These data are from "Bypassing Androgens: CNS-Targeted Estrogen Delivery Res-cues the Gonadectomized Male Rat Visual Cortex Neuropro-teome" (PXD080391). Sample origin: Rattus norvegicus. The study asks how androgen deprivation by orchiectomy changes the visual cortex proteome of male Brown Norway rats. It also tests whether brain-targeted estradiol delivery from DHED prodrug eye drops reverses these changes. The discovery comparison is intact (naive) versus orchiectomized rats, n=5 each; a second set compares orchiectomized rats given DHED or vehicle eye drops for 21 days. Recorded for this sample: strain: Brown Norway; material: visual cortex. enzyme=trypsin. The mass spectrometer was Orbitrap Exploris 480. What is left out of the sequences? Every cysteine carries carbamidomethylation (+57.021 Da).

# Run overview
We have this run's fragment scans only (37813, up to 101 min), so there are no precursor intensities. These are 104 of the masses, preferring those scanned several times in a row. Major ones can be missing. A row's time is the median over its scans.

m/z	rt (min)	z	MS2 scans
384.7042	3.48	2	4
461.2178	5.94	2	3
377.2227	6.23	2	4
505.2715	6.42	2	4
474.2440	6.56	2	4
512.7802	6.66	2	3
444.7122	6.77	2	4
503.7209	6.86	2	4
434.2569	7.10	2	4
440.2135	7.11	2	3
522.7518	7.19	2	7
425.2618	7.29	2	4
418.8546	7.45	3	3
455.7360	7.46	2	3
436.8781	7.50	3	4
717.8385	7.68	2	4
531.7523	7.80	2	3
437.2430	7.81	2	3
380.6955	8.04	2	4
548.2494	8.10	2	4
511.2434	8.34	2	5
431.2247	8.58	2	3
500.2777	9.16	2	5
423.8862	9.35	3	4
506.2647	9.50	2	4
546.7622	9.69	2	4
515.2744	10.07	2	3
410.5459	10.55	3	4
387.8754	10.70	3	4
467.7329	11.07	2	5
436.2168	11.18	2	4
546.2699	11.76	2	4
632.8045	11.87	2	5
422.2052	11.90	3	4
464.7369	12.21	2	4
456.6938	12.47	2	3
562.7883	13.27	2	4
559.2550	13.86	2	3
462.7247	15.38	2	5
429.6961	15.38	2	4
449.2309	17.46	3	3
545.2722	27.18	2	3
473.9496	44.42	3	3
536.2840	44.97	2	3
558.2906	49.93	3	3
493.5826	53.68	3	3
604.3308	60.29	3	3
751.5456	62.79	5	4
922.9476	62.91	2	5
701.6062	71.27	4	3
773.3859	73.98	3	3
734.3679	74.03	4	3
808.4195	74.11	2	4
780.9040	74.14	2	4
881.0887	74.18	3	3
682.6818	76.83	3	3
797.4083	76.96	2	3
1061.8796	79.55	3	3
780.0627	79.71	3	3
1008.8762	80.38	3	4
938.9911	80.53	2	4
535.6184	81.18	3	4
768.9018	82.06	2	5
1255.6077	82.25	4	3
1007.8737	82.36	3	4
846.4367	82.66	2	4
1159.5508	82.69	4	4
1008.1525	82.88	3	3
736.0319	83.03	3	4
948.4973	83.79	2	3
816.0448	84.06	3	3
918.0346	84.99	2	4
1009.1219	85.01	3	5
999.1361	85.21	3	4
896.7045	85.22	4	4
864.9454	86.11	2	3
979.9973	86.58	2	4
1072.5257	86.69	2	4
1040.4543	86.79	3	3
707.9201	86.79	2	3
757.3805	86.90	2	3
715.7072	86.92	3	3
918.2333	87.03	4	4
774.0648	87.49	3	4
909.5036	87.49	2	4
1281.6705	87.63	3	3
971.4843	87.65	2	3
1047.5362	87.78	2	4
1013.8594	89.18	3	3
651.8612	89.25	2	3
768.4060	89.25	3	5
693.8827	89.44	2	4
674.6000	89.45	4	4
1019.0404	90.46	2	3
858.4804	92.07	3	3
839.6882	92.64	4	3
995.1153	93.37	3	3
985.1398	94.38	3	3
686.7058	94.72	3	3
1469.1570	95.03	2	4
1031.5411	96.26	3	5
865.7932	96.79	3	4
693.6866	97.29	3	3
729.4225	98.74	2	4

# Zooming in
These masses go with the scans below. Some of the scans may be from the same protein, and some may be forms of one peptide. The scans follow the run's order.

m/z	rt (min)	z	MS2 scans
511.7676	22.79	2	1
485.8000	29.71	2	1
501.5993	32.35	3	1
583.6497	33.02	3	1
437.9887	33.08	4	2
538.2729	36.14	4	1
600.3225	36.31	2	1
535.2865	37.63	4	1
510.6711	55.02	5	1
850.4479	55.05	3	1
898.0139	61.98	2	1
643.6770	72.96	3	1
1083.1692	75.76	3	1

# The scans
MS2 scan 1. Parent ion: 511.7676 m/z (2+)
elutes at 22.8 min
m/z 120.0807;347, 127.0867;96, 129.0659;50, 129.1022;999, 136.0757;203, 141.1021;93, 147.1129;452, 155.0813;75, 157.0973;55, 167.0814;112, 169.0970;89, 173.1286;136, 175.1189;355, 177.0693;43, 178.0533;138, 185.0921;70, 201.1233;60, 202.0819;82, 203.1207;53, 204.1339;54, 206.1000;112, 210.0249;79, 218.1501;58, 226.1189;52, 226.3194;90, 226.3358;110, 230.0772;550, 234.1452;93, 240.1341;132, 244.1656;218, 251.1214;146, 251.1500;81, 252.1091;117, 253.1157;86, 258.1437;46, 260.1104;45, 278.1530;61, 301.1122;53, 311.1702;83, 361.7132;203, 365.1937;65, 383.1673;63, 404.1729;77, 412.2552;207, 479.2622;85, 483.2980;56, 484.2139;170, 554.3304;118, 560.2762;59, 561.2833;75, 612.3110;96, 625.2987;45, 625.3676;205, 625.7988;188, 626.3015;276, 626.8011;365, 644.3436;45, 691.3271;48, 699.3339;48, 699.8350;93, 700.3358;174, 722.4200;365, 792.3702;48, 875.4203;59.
Labelled peaks:
| m/z | ion |
|---|---|
| 147.1129 | y1 +K |
| 244.1656 | y2 +P |
| 412.2552 | y4 +PA |
| 483.2980 | y5 +A |
| 554.3304 | y6 +A |
| 625.3676 | y7 +A |
| 722.4200 | y8 +P |
| 361.7132 | y8 2+ |
| 230.0772 | b2 +DN |
| 301.1122 | b3 +A |
| 129.1022 | y1-H2O |
| 202.0819 | a2 |
| 240.1341 | internal APA |
| 311.1702 | internal APAA |
| 479.2622 | internal PAAAPA |
Proposed sequence: DNAPAAAPAPK
Confidence: very strong
Source protein: FAD-linked sulfhydryl oxidase ALR (Gfer, Q63042)

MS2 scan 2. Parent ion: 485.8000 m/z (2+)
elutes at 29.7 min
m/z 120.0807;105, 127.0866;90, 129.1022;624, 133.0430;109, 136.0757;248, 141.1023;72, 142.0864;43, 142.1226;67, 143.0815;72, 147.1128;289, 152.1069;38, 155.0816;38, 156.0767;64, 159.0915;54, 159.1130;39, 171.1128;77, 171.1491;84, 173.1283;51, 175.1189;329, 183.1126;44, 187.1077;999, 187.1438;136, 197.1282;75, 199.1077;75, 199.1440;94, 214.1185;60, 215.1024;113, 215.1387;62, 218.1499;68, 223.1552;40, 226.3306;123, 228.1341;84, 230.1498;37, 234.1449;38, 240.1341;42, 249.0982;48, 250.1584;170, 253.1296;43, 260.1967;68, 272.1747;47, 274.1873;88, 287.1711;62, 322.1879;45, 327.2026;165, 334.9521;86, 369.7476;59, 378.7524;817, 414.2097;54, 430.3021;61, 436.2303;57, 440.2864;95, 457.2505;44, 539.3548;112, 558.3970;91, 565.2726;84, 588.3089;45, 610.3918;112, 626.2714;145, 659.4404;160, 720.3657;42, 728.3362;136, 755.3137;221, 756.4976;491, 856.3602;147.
Labelled peaks:
| m/z | ion |
|---|---|
| 147.1128 | y1 +K |
| 218.1499 | y2 +A |
| 430.3021 | y4 +LV |
| 558.3970 | y5 +K |
| 659.4404 | y6 +T |
| 756.4976 | y7 +P |
| 378.7524 | y7 2+ |
| 215.1024 | b2 +DV |
| 129.1022 | y1-H2O |
| 369.7476 | y7-H2O 2+ |
| 187.1077 | a2 |
| 327.2026 | internal PTK |
| 440.2864 | internal PTKL |
| 539.3548 | internal PTKLV |
| 610.3918 | internal PTKLVA |
Proposed sequence: DVPTKLVAK
Confidence: very strong
Source protein: Phytanoyl-CoA hydroxylase-interacting protein (Phyhip, Q568Z9) (or a close relative)

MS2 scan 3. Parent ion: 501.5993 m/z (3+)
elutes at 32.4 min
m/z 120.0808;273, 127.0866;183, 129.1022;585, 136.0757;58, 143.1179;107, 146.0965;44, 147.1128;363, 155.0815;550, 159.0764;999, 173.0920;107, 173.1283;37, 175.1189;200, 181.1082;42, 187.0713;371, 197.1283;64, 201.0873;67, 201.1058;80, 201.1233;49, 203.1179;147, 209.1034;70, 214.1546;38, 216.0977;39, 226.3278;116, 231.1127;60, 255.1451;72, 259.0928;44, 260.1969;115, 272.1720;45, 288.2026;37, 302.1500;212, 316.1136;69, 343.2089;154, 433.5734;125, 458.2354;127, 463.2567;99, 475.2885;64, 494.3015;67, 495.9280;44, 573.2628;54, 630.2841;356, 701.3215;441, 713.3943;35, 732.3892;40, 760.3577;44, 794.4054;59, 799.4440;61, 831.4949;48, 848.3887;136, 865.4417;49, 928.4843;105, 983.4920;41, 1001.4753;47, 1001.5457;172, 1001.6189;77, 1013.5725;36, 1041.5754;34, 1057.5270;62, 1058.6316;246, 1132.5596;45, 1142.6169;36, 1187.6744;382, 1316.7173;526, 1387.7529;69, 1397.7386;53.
Labelled peaks:
| m/z | ion |
|---|---|
| 147.1128 | y1 +K |
| 260.1969 | y2 +L |
| 475.2885 | y4 +SQ |
| 494.3015 | y8 2+ |
| 1058.6316 | y9 +A |
| 1187.6744 | y10 +E |
| 1316.7173 | y11 +E |
| 1387.7529 | y12 +A |
| 463.2567 | y12 3+ |
| 187.0713 | b2 +DA |
| 316.1136 | b3 +E |
| 129.1022 | y1-H2O |
| 159.0764 | a2 |
| 495.9280 | parent-NH3 3+ |
Proposed sequence: DAEEAKRVESQLK
Confidence: very strong
Source protein: Aspartate aminotransferase, mitochondrial (Got2, P00507)

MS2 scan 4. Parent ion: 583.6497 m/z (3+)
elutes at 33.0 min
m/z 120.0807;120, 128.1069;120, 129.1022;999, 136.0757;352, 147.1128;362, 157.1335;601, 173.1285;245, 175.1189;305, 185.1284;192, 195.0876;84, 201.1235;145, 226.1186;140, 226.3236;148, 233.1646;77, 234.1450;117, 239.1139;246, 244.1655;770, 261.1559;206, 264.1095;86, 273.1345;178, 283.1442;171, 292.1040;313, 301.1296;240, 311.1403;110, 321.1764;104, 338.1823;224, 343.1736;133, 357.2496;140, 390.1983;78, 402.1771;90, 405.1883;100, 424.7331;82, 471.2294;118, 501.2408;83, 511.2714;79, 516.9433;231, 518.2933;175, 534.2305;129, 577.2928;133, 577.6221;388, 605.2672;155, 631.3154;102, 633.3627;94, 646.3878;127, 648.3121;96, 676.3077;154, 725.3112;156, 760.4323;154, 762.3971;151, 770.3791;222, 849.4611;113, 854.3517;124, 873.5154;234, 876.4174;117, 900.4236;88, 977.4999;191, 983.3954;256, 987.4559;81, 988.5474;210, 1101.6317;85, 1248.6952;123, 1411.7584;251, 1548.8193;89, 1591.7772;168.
Labelled peaks:
| m/z | ion |
|---|---|
| 147.1128 | y1 +K |
| 261.1559 | y2 +N |
| 390.1983 | y3 +E |
| 518.2933 | y4 +K |
| 646.3878 | y5 +K |
| 760.4323 | y6 +N |
| 873.5154 | y7 +L |
| 988.5474 | y8 +D |
| 1101.6317 | y9 +I |
| 1248.6952 | y10 +F |
| 1411.7584 | y11 +Y |
| 1548.8193 | y12 +H |
| 516.9433 | y12 3+ |
| 201.1235 | b2 +VT |
| 338.1823 | b3 +H |
| 501.2408 | b4 +Y |
| 648.3121 | b5 +F |
| 876.4174 | b7 +ID |
| 129.1022 | y1-H2O |
| 173.1285 | a2 |
| 402.1771 | internal THY |
| 120.0807 | imm(F) |
| 136.0757 | imm(Y) |
Proposed sequence: VTHYFIDLNKKENK
Confidence: very strong
Source protein: Phytanoyl-CoA hydroxylase-interacting protein (Phyhip, Q568Z9)
Probably mixed in: RADQLADESLESTRR (3+), giving y1 175.1189, b3 343.1736, b4 471.2294, b7 770.3791, y8 977.4999

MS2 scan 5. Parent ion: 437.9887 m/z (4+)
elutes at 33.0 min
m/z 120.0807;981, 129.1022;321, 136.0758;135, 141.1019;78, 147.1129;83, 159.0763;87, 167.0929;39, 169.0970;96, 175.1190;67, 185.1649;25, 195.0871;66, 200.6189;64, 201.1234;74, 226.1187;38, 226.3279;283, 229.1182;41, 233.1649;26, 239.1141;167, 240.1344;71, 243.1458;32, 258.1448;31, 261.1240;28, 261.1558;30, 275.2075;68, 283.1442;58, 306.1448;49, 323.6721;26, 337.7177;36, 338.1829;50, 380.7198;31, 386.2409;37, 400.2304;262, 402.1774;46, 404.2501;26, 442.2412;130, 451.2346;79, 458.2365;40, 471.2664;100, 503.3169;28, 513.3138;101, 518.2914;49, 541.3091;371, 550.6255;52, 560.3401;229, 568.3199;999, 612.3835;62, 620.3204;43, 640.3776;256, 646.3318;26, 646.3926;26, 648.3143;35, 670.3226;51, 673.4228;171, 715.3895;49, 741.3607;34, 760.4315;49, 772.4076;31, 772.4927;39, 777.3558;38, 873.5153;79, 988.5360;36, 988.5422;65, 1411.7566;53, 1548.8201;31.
The same neutral mass as scan 4, in a different charge state and at about the same time. Shared peaks include scan 4's y2, y4, y5, y6, y7, y8, y11 and y12.
Labelled peaks:
| m/z | ion |
|---|---|
| 147.1129 | y1 +K |
| 261.1558 | y2 +N |
| 518.2914 | y4 +KE |
| 646.3926 | y5 +K |
| 760.4315 | y6 +N |
| 380.7198 | y6 2+ |
| 873.5153 | y7 +L |
| 988.5422 | y8 +D |
| 1411.7566 | y11 +YFI |
| 1548.8201 | y12 +H |
| 550.6255 | y13 3+ +T |
| 201.1234 | b2 +VT |
| 338.1829 | b3 +H |
| 648.3143 | b5 +YF |
| 129.1022 | y1-H2O |
| 243.1458 | y2-H2O |
| 620.3204 | a5 |
| 386.2409 | internal KKE |
| 402.1774 | internal THY |
| 120.0807 | imm(F) |
| 136.0758 | imm(Y) |
Proposed sequence: VTHYFIDLNKKENK
Confidence: very strong
Source protein: Phytanoyl-CoA hydroxylase-interacting protein (Phyhip, Q568Z9)
Probably mixed in: GRDIVVLGVEKK (3+), giving y2 275.2075, y3 404.2501, b4 442.2412, y4 503.3169, b5 541.3091, y5 560.3401, b6 640.3776, y6 673.4228, y7 772.4927

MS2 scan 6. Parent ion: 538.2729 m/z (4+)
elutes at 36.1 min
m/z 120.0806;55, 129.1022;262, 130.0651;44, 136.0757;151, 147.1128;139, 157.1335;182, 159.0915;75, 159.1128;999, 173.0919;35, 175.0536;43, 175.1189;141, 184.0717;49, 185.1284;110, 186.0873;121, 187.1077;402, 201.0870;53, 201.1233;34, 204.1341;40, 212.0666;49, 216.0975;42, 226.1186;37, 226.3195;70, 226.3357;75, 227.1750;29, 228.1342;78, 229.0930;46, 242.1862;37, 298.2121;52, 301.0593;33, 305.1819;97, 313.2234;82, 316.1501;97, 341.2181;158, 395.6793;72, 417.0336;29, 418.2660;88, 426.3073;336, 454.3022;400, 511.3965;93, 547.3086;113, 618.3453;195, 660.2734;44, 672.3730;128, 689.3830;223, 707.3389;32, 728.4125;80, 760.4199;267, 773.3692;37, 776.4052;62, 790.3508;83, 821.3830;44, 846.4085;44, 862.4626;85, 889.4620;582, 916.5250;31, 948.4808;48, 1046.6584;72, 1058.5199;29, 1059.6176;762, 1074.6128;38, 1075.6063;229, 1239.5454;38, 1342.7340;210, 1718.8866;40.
Labelled peaks:
| m/z | ion |
|---|---|
| 175.1189 | y1 +R |
| 1059.6176 | y9 |
| 1342.7340 | y12 +PAD |
| 229.0930 | b2 +NN |
| 1718.8866 | y16-NH3 |
| 212.0666 | b2-NH3 |
| 790.3508 | b7-H2O |
| 395.6793 | b7-H2O 2+ |
| 159.0915 | imm(W) |
Proposed sequence: NNWQGAHPADPGNRPHLIR
Confidence: weak
Source protein: Myelin basic protein (Mbp, A0A8L2QCF0), if the peptide is right
Probably mixed in: SVEAAAELSAK (2+), giving y1 147.1128, b2 187.1077, y3 305.1819, b3 316.1501, y4 418.2660, y5 547.3086, y6 618.3453, y7 689.3830, y8 760.4199, y9 889.4620

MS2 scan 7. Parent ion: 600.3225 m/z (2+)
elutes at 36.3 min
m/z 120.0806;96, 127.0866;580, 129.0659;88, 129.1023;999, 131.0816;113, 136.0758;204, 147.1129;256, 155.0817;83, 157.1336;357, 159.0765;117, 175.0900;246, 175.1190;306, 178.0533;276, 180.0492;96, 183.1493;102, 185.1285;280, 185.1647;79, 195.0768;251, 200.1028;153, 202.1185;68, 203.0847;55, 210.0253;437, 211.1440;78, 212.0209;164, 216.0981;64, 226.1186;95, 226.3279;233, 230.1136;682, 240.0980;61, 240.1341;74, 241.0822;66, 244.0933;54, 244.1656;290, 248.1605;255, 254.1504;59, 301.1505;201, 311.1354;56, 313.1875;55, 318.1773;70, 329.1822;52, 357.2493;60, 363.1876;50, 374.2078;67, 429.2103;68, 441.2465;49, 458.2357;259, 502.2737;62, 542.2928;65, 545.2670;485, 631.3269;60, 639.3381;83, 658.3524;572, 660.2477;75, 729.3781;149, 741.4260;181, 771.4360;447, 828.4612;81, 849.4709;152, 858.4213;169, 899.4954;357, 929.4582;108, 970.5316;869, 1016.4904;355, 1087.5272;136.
Labelled peaks:
| m/z | ion |
|---|---|
| 175.1190 | y1 +R |
| 458.2357 | y4 +PGE |
| 545.2670 | y5 +S |
| 658.3524 | y6 +L |
| 771.4360 | y7 +L |
| 899.4954 | y8 +Q |
| 970.5316 | y9 +A |
| 230.1136 | b2 +TQ |
| 301.1505 | b3 +A |
| 429.2103 | b4 +Q |
| 542.2928 | b5 +L |
| 441.2465 | y8-H2O 2+ |
| 202.1185 | a2 |
| 313.1875 | internal AQL |
Proposed sequence: TQAQLLSPGER
Confidence: very strong
Source protein: DNA damage inducible 1 homolog 2 (Ddi2, A0A8I5Y0Y2)

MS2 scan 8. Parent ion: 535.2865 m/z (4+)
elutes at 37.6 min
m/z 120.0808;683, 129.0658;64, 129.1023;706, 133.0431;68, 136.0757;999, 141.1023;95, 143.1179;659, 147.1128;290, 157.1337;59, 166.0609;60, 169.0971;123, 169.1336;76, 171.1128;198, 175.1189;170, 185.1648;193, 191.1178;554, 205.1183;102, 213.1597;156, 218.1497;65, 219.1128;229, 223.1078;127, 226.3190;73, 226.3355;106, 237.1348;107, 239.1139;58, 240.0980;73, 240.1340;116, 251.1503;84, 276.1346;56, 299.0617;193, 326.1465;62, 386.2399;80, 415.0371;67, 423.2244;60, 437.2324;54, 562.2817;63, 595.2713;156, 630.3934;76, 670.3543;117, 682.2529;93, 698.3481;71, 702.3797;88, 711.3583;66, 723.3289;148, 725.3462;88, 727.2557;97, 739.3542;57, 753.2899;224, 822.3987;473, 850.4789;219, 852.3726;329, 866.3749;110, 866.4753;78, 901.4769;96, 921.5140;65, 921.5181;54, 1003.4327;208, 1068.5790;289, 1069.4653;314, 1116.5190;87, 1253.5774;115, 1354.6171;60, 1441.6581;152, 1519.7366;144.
Labelled peaks:
| m/z | ion |
|---|---|
| 147.1128 | y1 +K |
| 218.1497 | y2 +A |
| 562.2817 | y5 +EQS |
| 725.3462 | y6 +Y |
| 822.3987 | y7 +P |
| 1519.7366 | y14 |
| 171.1128 | b2 +AV |
| 129.1023 | y1-H2O |
| 143.1179 | a2 |
| 136.0757 | imm(Y) |
Proposed sequence: AVLVVHPDKATGQPYEQSAK
Confidence: strong
Source protein: Cyclin-G-associated kinase (Gak, P97874)
Probably mixed in: YSTHLHLAEDCMK (3+), giving y5 682.2529, b6 739.3542, y6 753.2899, y7 866.3749, y8 1003.4327, y9 1116.5190, y10 1253.5774, y11 1354.6171, y12 1441.6581

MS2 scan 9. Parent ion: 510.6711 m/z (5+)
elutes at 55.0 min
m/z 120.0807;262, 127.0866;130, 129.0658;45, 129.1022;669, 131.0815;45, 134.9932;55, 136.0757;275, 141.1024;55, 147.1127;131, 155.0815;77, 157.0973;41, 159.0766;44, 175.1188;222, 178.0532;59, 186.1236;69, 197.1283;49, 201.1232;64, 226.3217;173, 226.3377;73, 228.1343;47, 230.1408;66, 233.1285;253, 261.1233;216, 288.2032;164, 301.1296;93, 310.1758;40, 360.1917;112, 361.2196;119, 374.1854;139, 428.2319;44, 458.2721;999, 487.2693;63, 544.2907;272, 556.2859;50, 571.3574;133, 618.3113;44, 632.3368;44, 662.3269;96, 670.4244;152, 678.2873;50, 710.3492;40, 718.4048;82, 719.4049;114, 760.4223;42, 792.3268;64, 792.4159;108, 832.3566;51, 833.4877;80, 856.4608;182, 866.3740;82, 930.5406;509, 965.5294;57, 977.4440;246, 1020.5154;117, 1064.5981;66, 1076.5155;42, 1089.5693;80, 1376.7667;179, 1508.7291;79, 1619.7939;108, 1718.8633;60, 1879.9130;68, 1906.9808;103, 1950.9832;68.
Labelled peaks:
| m/z | ion |
|---|---|
| 175.1188 | y1 +R |
| 361.2196 | y3 +SV |
| 458.2721 | y4 +P |
| 571.3574 | y5 +L |
| 670.4244 | y6 +V |
| 833.4877 | y7 +Y |
| 930.5406 | y8 +P |
| 1906.9808 | y17 |
| 374.1854 | b3 +KMN |
| 487.2693 | b4 +L |
| 544.2907 | b5 +G |
| 1619.7939 | b15 |
| 1879.9130 | b17 +PY |
| 792.4159 | b22 3+ |
| 129.0658 | internal GA |
| 129.1022 | internal GV-CO |
| 157.0973 | internal GV |
| 186.1236 | internal GK |
| 228.1343 | internal NL |
| 233.1285 | internal PY-CO |
| 261.1233 | internal PY |
| 360.1917 | internal PYV |
| 136.0757 | imm(Y) |
Proposed sequence: KMNLGVGAYRDDNGKPYVLPSVR
Confidence: very strong
Source protein: Aspartate aminotransferase, mitochondrial (Got2, P00507)

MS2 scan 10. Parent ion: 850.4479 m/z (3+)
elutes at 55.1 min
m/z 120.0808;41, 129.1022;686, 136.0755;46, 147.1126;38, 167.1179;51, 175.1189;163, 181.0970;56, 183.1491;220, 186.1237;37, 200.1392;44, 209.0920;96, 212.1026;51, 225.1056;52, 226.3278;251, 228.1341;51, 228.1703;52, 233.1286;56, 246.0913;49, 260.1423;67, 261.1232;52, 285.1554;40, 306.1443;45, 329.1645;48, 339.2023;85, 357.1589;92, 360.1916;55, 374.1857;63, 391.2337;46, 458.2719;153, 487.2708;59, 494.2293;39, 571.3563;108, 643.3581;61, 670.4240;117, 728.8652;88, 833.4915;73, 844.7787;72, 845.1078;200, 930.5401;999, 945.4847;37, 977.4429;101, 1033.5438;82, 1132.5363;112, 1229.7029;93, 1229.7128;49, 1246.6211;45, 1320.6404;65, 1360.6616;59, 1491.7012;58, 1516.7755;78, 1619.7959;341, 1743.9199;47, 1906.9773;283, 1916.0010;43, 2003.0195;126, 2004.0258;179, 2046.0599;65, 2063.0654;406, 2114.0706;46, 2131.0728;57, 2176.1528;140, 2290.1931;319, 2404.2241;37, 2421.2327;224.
Same neutral mass as scan 9, at another charge and at about the same time. The peaks in common include that scan's b15, y1, y4, y5, y6, y7, y8 and y17.
Labelled peaks:
| m/z | ion |
|---|---|
| 175.1189 | y1 +R |
| 458.2719 | y4 +PSV |
| 571.3563 | y5 +L |
| 670.4240 | y6 +V |
| 833.4915 | y7 +Y |
| 930.5401 | y8 +P |
| 1229.7029 | y11 +NGK |
| 1906.9773 | y17 |
| 2063.0654 | y19 +GV |
| 2176.1528 | y20 +L |
| 2290.1931 | y21 +N |
| 2421.2327 | y22 +M |
| 260.1423 | b2 +KM |
| 374.1857 | b3 +N |
| 487.2708 | b4 +L |
| 643.3581 | b6 +GV |
| 1320.6404 | b12 |
| 1491.7012 | b14 +NG |
| 1619.7959 | b15 +K |
| 945.4847 | y17-NH3 2+ |
| 2404.2241 | y22-NH3 |
| 357.1589 | b3-NH3 |
| 844.7787 | parent-NH3 3+ |
| 186.1237 | internal GK |
| 200.1392 | internal NL-CO |
| 228.1341 | internal NL |
| 233.1286 | internal PY-CO |
| 246.0913 | internal MN |
| 261.1232 | internal PY |
| 285.1554 | internal NLG |
| 360.1916 | internal PYV |
| 136.0755 | imm(Y) |
| 845.1078 | parent-NH3 3+ 13C |
Proposed sequence: KMNLGVGAYRDDNGKPYVLPSVR
Confidence: very strong
Source protein: Aspartate aminotransferase, mitochondrial (Got2, P00507)

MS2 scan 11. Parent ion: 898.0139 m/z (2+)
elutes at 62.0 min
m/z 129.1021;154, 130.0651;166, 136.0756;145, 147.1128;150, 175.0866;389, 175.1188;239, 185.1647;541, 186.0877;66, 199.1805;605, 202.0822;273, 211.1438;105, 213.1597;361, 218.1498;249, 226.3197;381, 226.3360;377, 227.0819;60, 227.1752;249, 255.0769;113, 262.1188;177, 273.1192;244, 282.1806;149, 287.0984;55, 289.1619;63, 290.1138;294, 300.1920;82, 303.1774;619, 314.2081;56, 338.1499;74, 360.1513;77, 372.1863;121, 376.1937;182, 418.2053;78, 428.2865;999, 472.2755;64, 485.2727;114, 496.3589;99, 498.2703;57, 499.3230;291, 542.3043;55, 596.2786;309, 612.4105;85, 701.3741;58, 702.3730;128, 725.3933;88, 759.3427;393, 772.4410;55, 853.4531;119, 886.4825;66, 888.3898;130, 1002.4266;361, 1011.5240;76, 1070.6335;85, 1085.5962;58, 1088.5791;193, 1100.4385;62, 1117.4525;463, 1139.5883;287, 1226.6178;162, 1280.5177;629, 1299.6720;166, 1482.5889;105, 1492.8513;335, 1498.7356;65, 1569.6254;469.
Labelled peaks:
| m/z | ion |
|---|---|
| 175.1188 | y1 +R |
| 303.1774 | y3 +GA |
| 418.2053 | y4 +N(+0.98) |
| 725.3933 | y7 +PPL |
| 1299.6720 | y12 |
| 227.1752 | b2 +IL |
| 496.3589 | b4 +IR |
| 1070.6335 | b9 |
| 1492.8513 | b13 |
| 199.1805 | a2 |
| 136.0756 | imm(Y) |
Proposed sequence: ILIRPLYSNPPLN(+0.98)GAR
Confidence: moderate
Source protein: Aspartate aminotransferase, mitochondrial (Got2, P00507), if the peptide is right

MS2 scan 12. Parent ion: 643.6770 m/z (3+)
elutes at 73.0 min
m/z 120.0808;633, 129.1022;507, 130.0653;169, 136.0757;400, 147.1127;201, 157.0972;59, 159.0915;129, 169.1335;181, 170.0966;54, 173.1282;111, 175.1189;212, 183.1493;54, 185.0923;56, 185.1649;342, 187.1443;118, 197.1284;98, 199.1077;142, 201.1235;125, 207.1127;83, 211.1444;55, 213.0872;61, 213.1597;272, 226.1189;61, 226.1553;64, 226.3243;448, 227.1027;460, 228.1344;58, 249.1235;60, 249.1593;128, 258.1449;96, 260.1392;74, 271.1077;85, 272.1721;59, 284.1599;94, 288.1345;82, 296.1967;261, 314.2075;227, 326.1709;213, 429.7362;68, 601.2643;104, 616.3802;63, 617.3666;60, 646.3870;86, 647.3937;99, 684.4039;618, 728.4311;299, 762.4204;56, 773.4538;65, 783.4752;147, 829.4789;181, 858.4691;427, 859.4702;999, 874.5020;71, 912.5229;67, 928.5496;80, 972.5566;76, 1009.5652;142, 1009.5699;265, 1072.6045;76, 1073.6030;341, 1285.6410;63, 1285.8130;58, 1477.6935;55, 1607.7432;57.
Labelled peaks:
| m/z | ion |
|---|---|
| 147.1127 | y1 +K |
| 728.4311 | y6 |
| 829.4789 | y7 +T |
| 928.5496 | y8 +V |
| 288.1345 | b2 +WT |
| 129.1022 | y1-H2O |
| 260.1392 | a2 |
| 159.0915 | imm(W) |
Proposed sequence: WTPVSMADLVTPEQVKK
Confidence: strong
Source protein: Cyclin-G-associated kinase (Gak, P97874)
Probably mixed in: LVTLPDITSVAR (2+), giving y1 175.1189, b2 213.1597, b3 314.2075, y6 646.3870, y8 858.4691, y10 1072.6045

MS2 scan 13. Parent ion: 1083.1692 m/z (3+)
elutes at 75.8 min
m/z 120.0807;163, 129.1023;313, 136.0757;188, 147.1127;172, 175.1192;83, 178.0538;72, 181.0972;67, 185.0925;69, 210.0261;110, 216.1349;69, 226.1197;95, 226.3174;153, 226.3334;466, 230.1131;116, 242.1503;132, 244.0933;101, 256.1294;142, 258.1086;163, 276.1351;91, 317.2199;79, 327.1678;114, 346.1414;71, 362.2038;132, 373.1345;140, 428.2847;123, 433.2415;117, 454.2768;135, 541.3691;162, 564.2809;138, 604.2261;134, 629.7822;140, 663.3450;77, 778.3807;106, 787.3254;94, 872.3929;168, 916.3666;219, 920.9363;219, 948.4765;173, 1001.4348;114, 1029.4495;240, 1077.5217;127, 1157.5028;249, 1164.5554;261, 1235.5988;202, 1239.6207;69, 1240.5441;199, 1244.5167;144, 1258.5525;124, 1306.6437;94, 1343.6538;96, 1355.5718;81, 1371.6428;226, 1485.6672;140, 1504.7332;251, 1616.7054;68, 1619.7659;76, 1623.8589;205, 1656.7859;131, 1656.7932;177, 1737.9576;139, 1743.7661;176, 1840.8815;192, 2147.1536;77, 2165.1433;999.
Labelled peaks:
| m/z | ion |
|---|---|
| 147.1127 | y1 +K |
| 362.2038 | y3 +SQ |
| 433.2415 | y4 +A |
| 564.2809 | y5 +M |
| 663.3450 | y6 +V |
| 778.3807 | y7 +D |
| 948.4765 | y9 +GL |
| 1077.5217 | y10 +E |
| 1164.5554 | y11 +S |
| 1235.5988 | y12 +A |
| 1306.6437 | y13 +A |
| 1504.7332 | y15 +PT |
| 1619.7659 | y16 +D |
| 787.3254 | b7 |
| 916.3666 | b8 +E |
| 1029.4495 | b9 +L |
| 1157.5028 | b10 +Q |
| 1258.5525 | b11 +T |
| 629.7822 | b11 2+ |
| 1371.6428 | b12 +I |
| 1743.7661 | b15 +QED |
| 872.3929 | b15 2+ |
| 129.1023 | y1-H2O |
| 1240.5441 | b11-H2O |
| 1343.6538 | a12 |
| 230.1131 | internal AAS |
| 346.1414 | internal DVM |
| 373.1345 | internal QED |
Proposed sequence: DRPSESDELQTIQEDPTAASEGLDVMASQK
Confidence: very strong
Source protein: Myelin basic protein (Mbp, A0A8L2QCF0)
Probably mixed in: QEFDTMEDQAGDYTMLQDQEGDMDHGLK (3+), giving b2 258.1086, y3 317.2199, y4 454.2768, y9 1001.4348, y11 1244.5167, y13 1485.6672, y14 1616.7054

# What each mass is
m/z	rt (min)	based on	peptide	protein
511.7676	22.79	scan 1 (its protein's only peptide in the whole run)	DNAPAAAPAPK	Gfer (rests on one peptide)
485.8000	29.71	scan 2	DVPTKLVAK	Phyhip (or a close relative)
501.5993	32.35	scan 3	DAEEAKRVESQLK	Got2
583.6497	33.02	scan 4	VTHYFIDLNKKENK	Phyhip
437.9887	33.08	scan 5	VTHYFIDLNKKENK	Phyhip
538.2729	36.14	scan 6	NNWQGAHPADPGNRPHLIR (uncertain)	Mbp, if the peptide is right
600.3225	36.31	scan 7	TQAQLLSPGER	Ddi2
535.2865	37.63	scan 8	AVLVVHPDKATGQPYEQSAK	Gak
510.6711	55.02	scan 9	KMNLGVGAYRDDNGKPYVLPSVR	Got2
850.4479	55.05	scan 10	KMNLGVGAYRDDNGKPYVLPSVR	Got2
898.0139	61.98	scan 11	ILIRPLYSNPPLN(+0.98)GAR (uncertain)	Got2, if the peptide is right
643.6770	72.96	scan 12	WTPVSMADLVTPEQVKK	Gak
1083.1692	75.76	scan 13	DRPSESDELQTIQEDPTAASEGLDVMASQK	Mbp

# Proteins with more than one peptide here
- Scans 2, 4 and 5: 2 peptides of Phytanoyl-CoA hydroxylase-interacting protein (Phyhip, Q568Z9). These scans cover residues 34-47 and 56-64 of its 330 residues. 1 of the peptides could also come from a close relative.
- Scans 3, 9 and 10: 2 peptides of Aspartate aminotransferase, mitochondrial (Got2, P00507). These scans cover residues 59-81 and 297-309 of its 430 residues. Scan 11 may belong here too.
- Scans 8 and 12: 2 peptides of Cyclin-G-associated kinase (Gak, P97874). These scans cover residues 1243-1259 and 1264-1283 of its 1305 residues.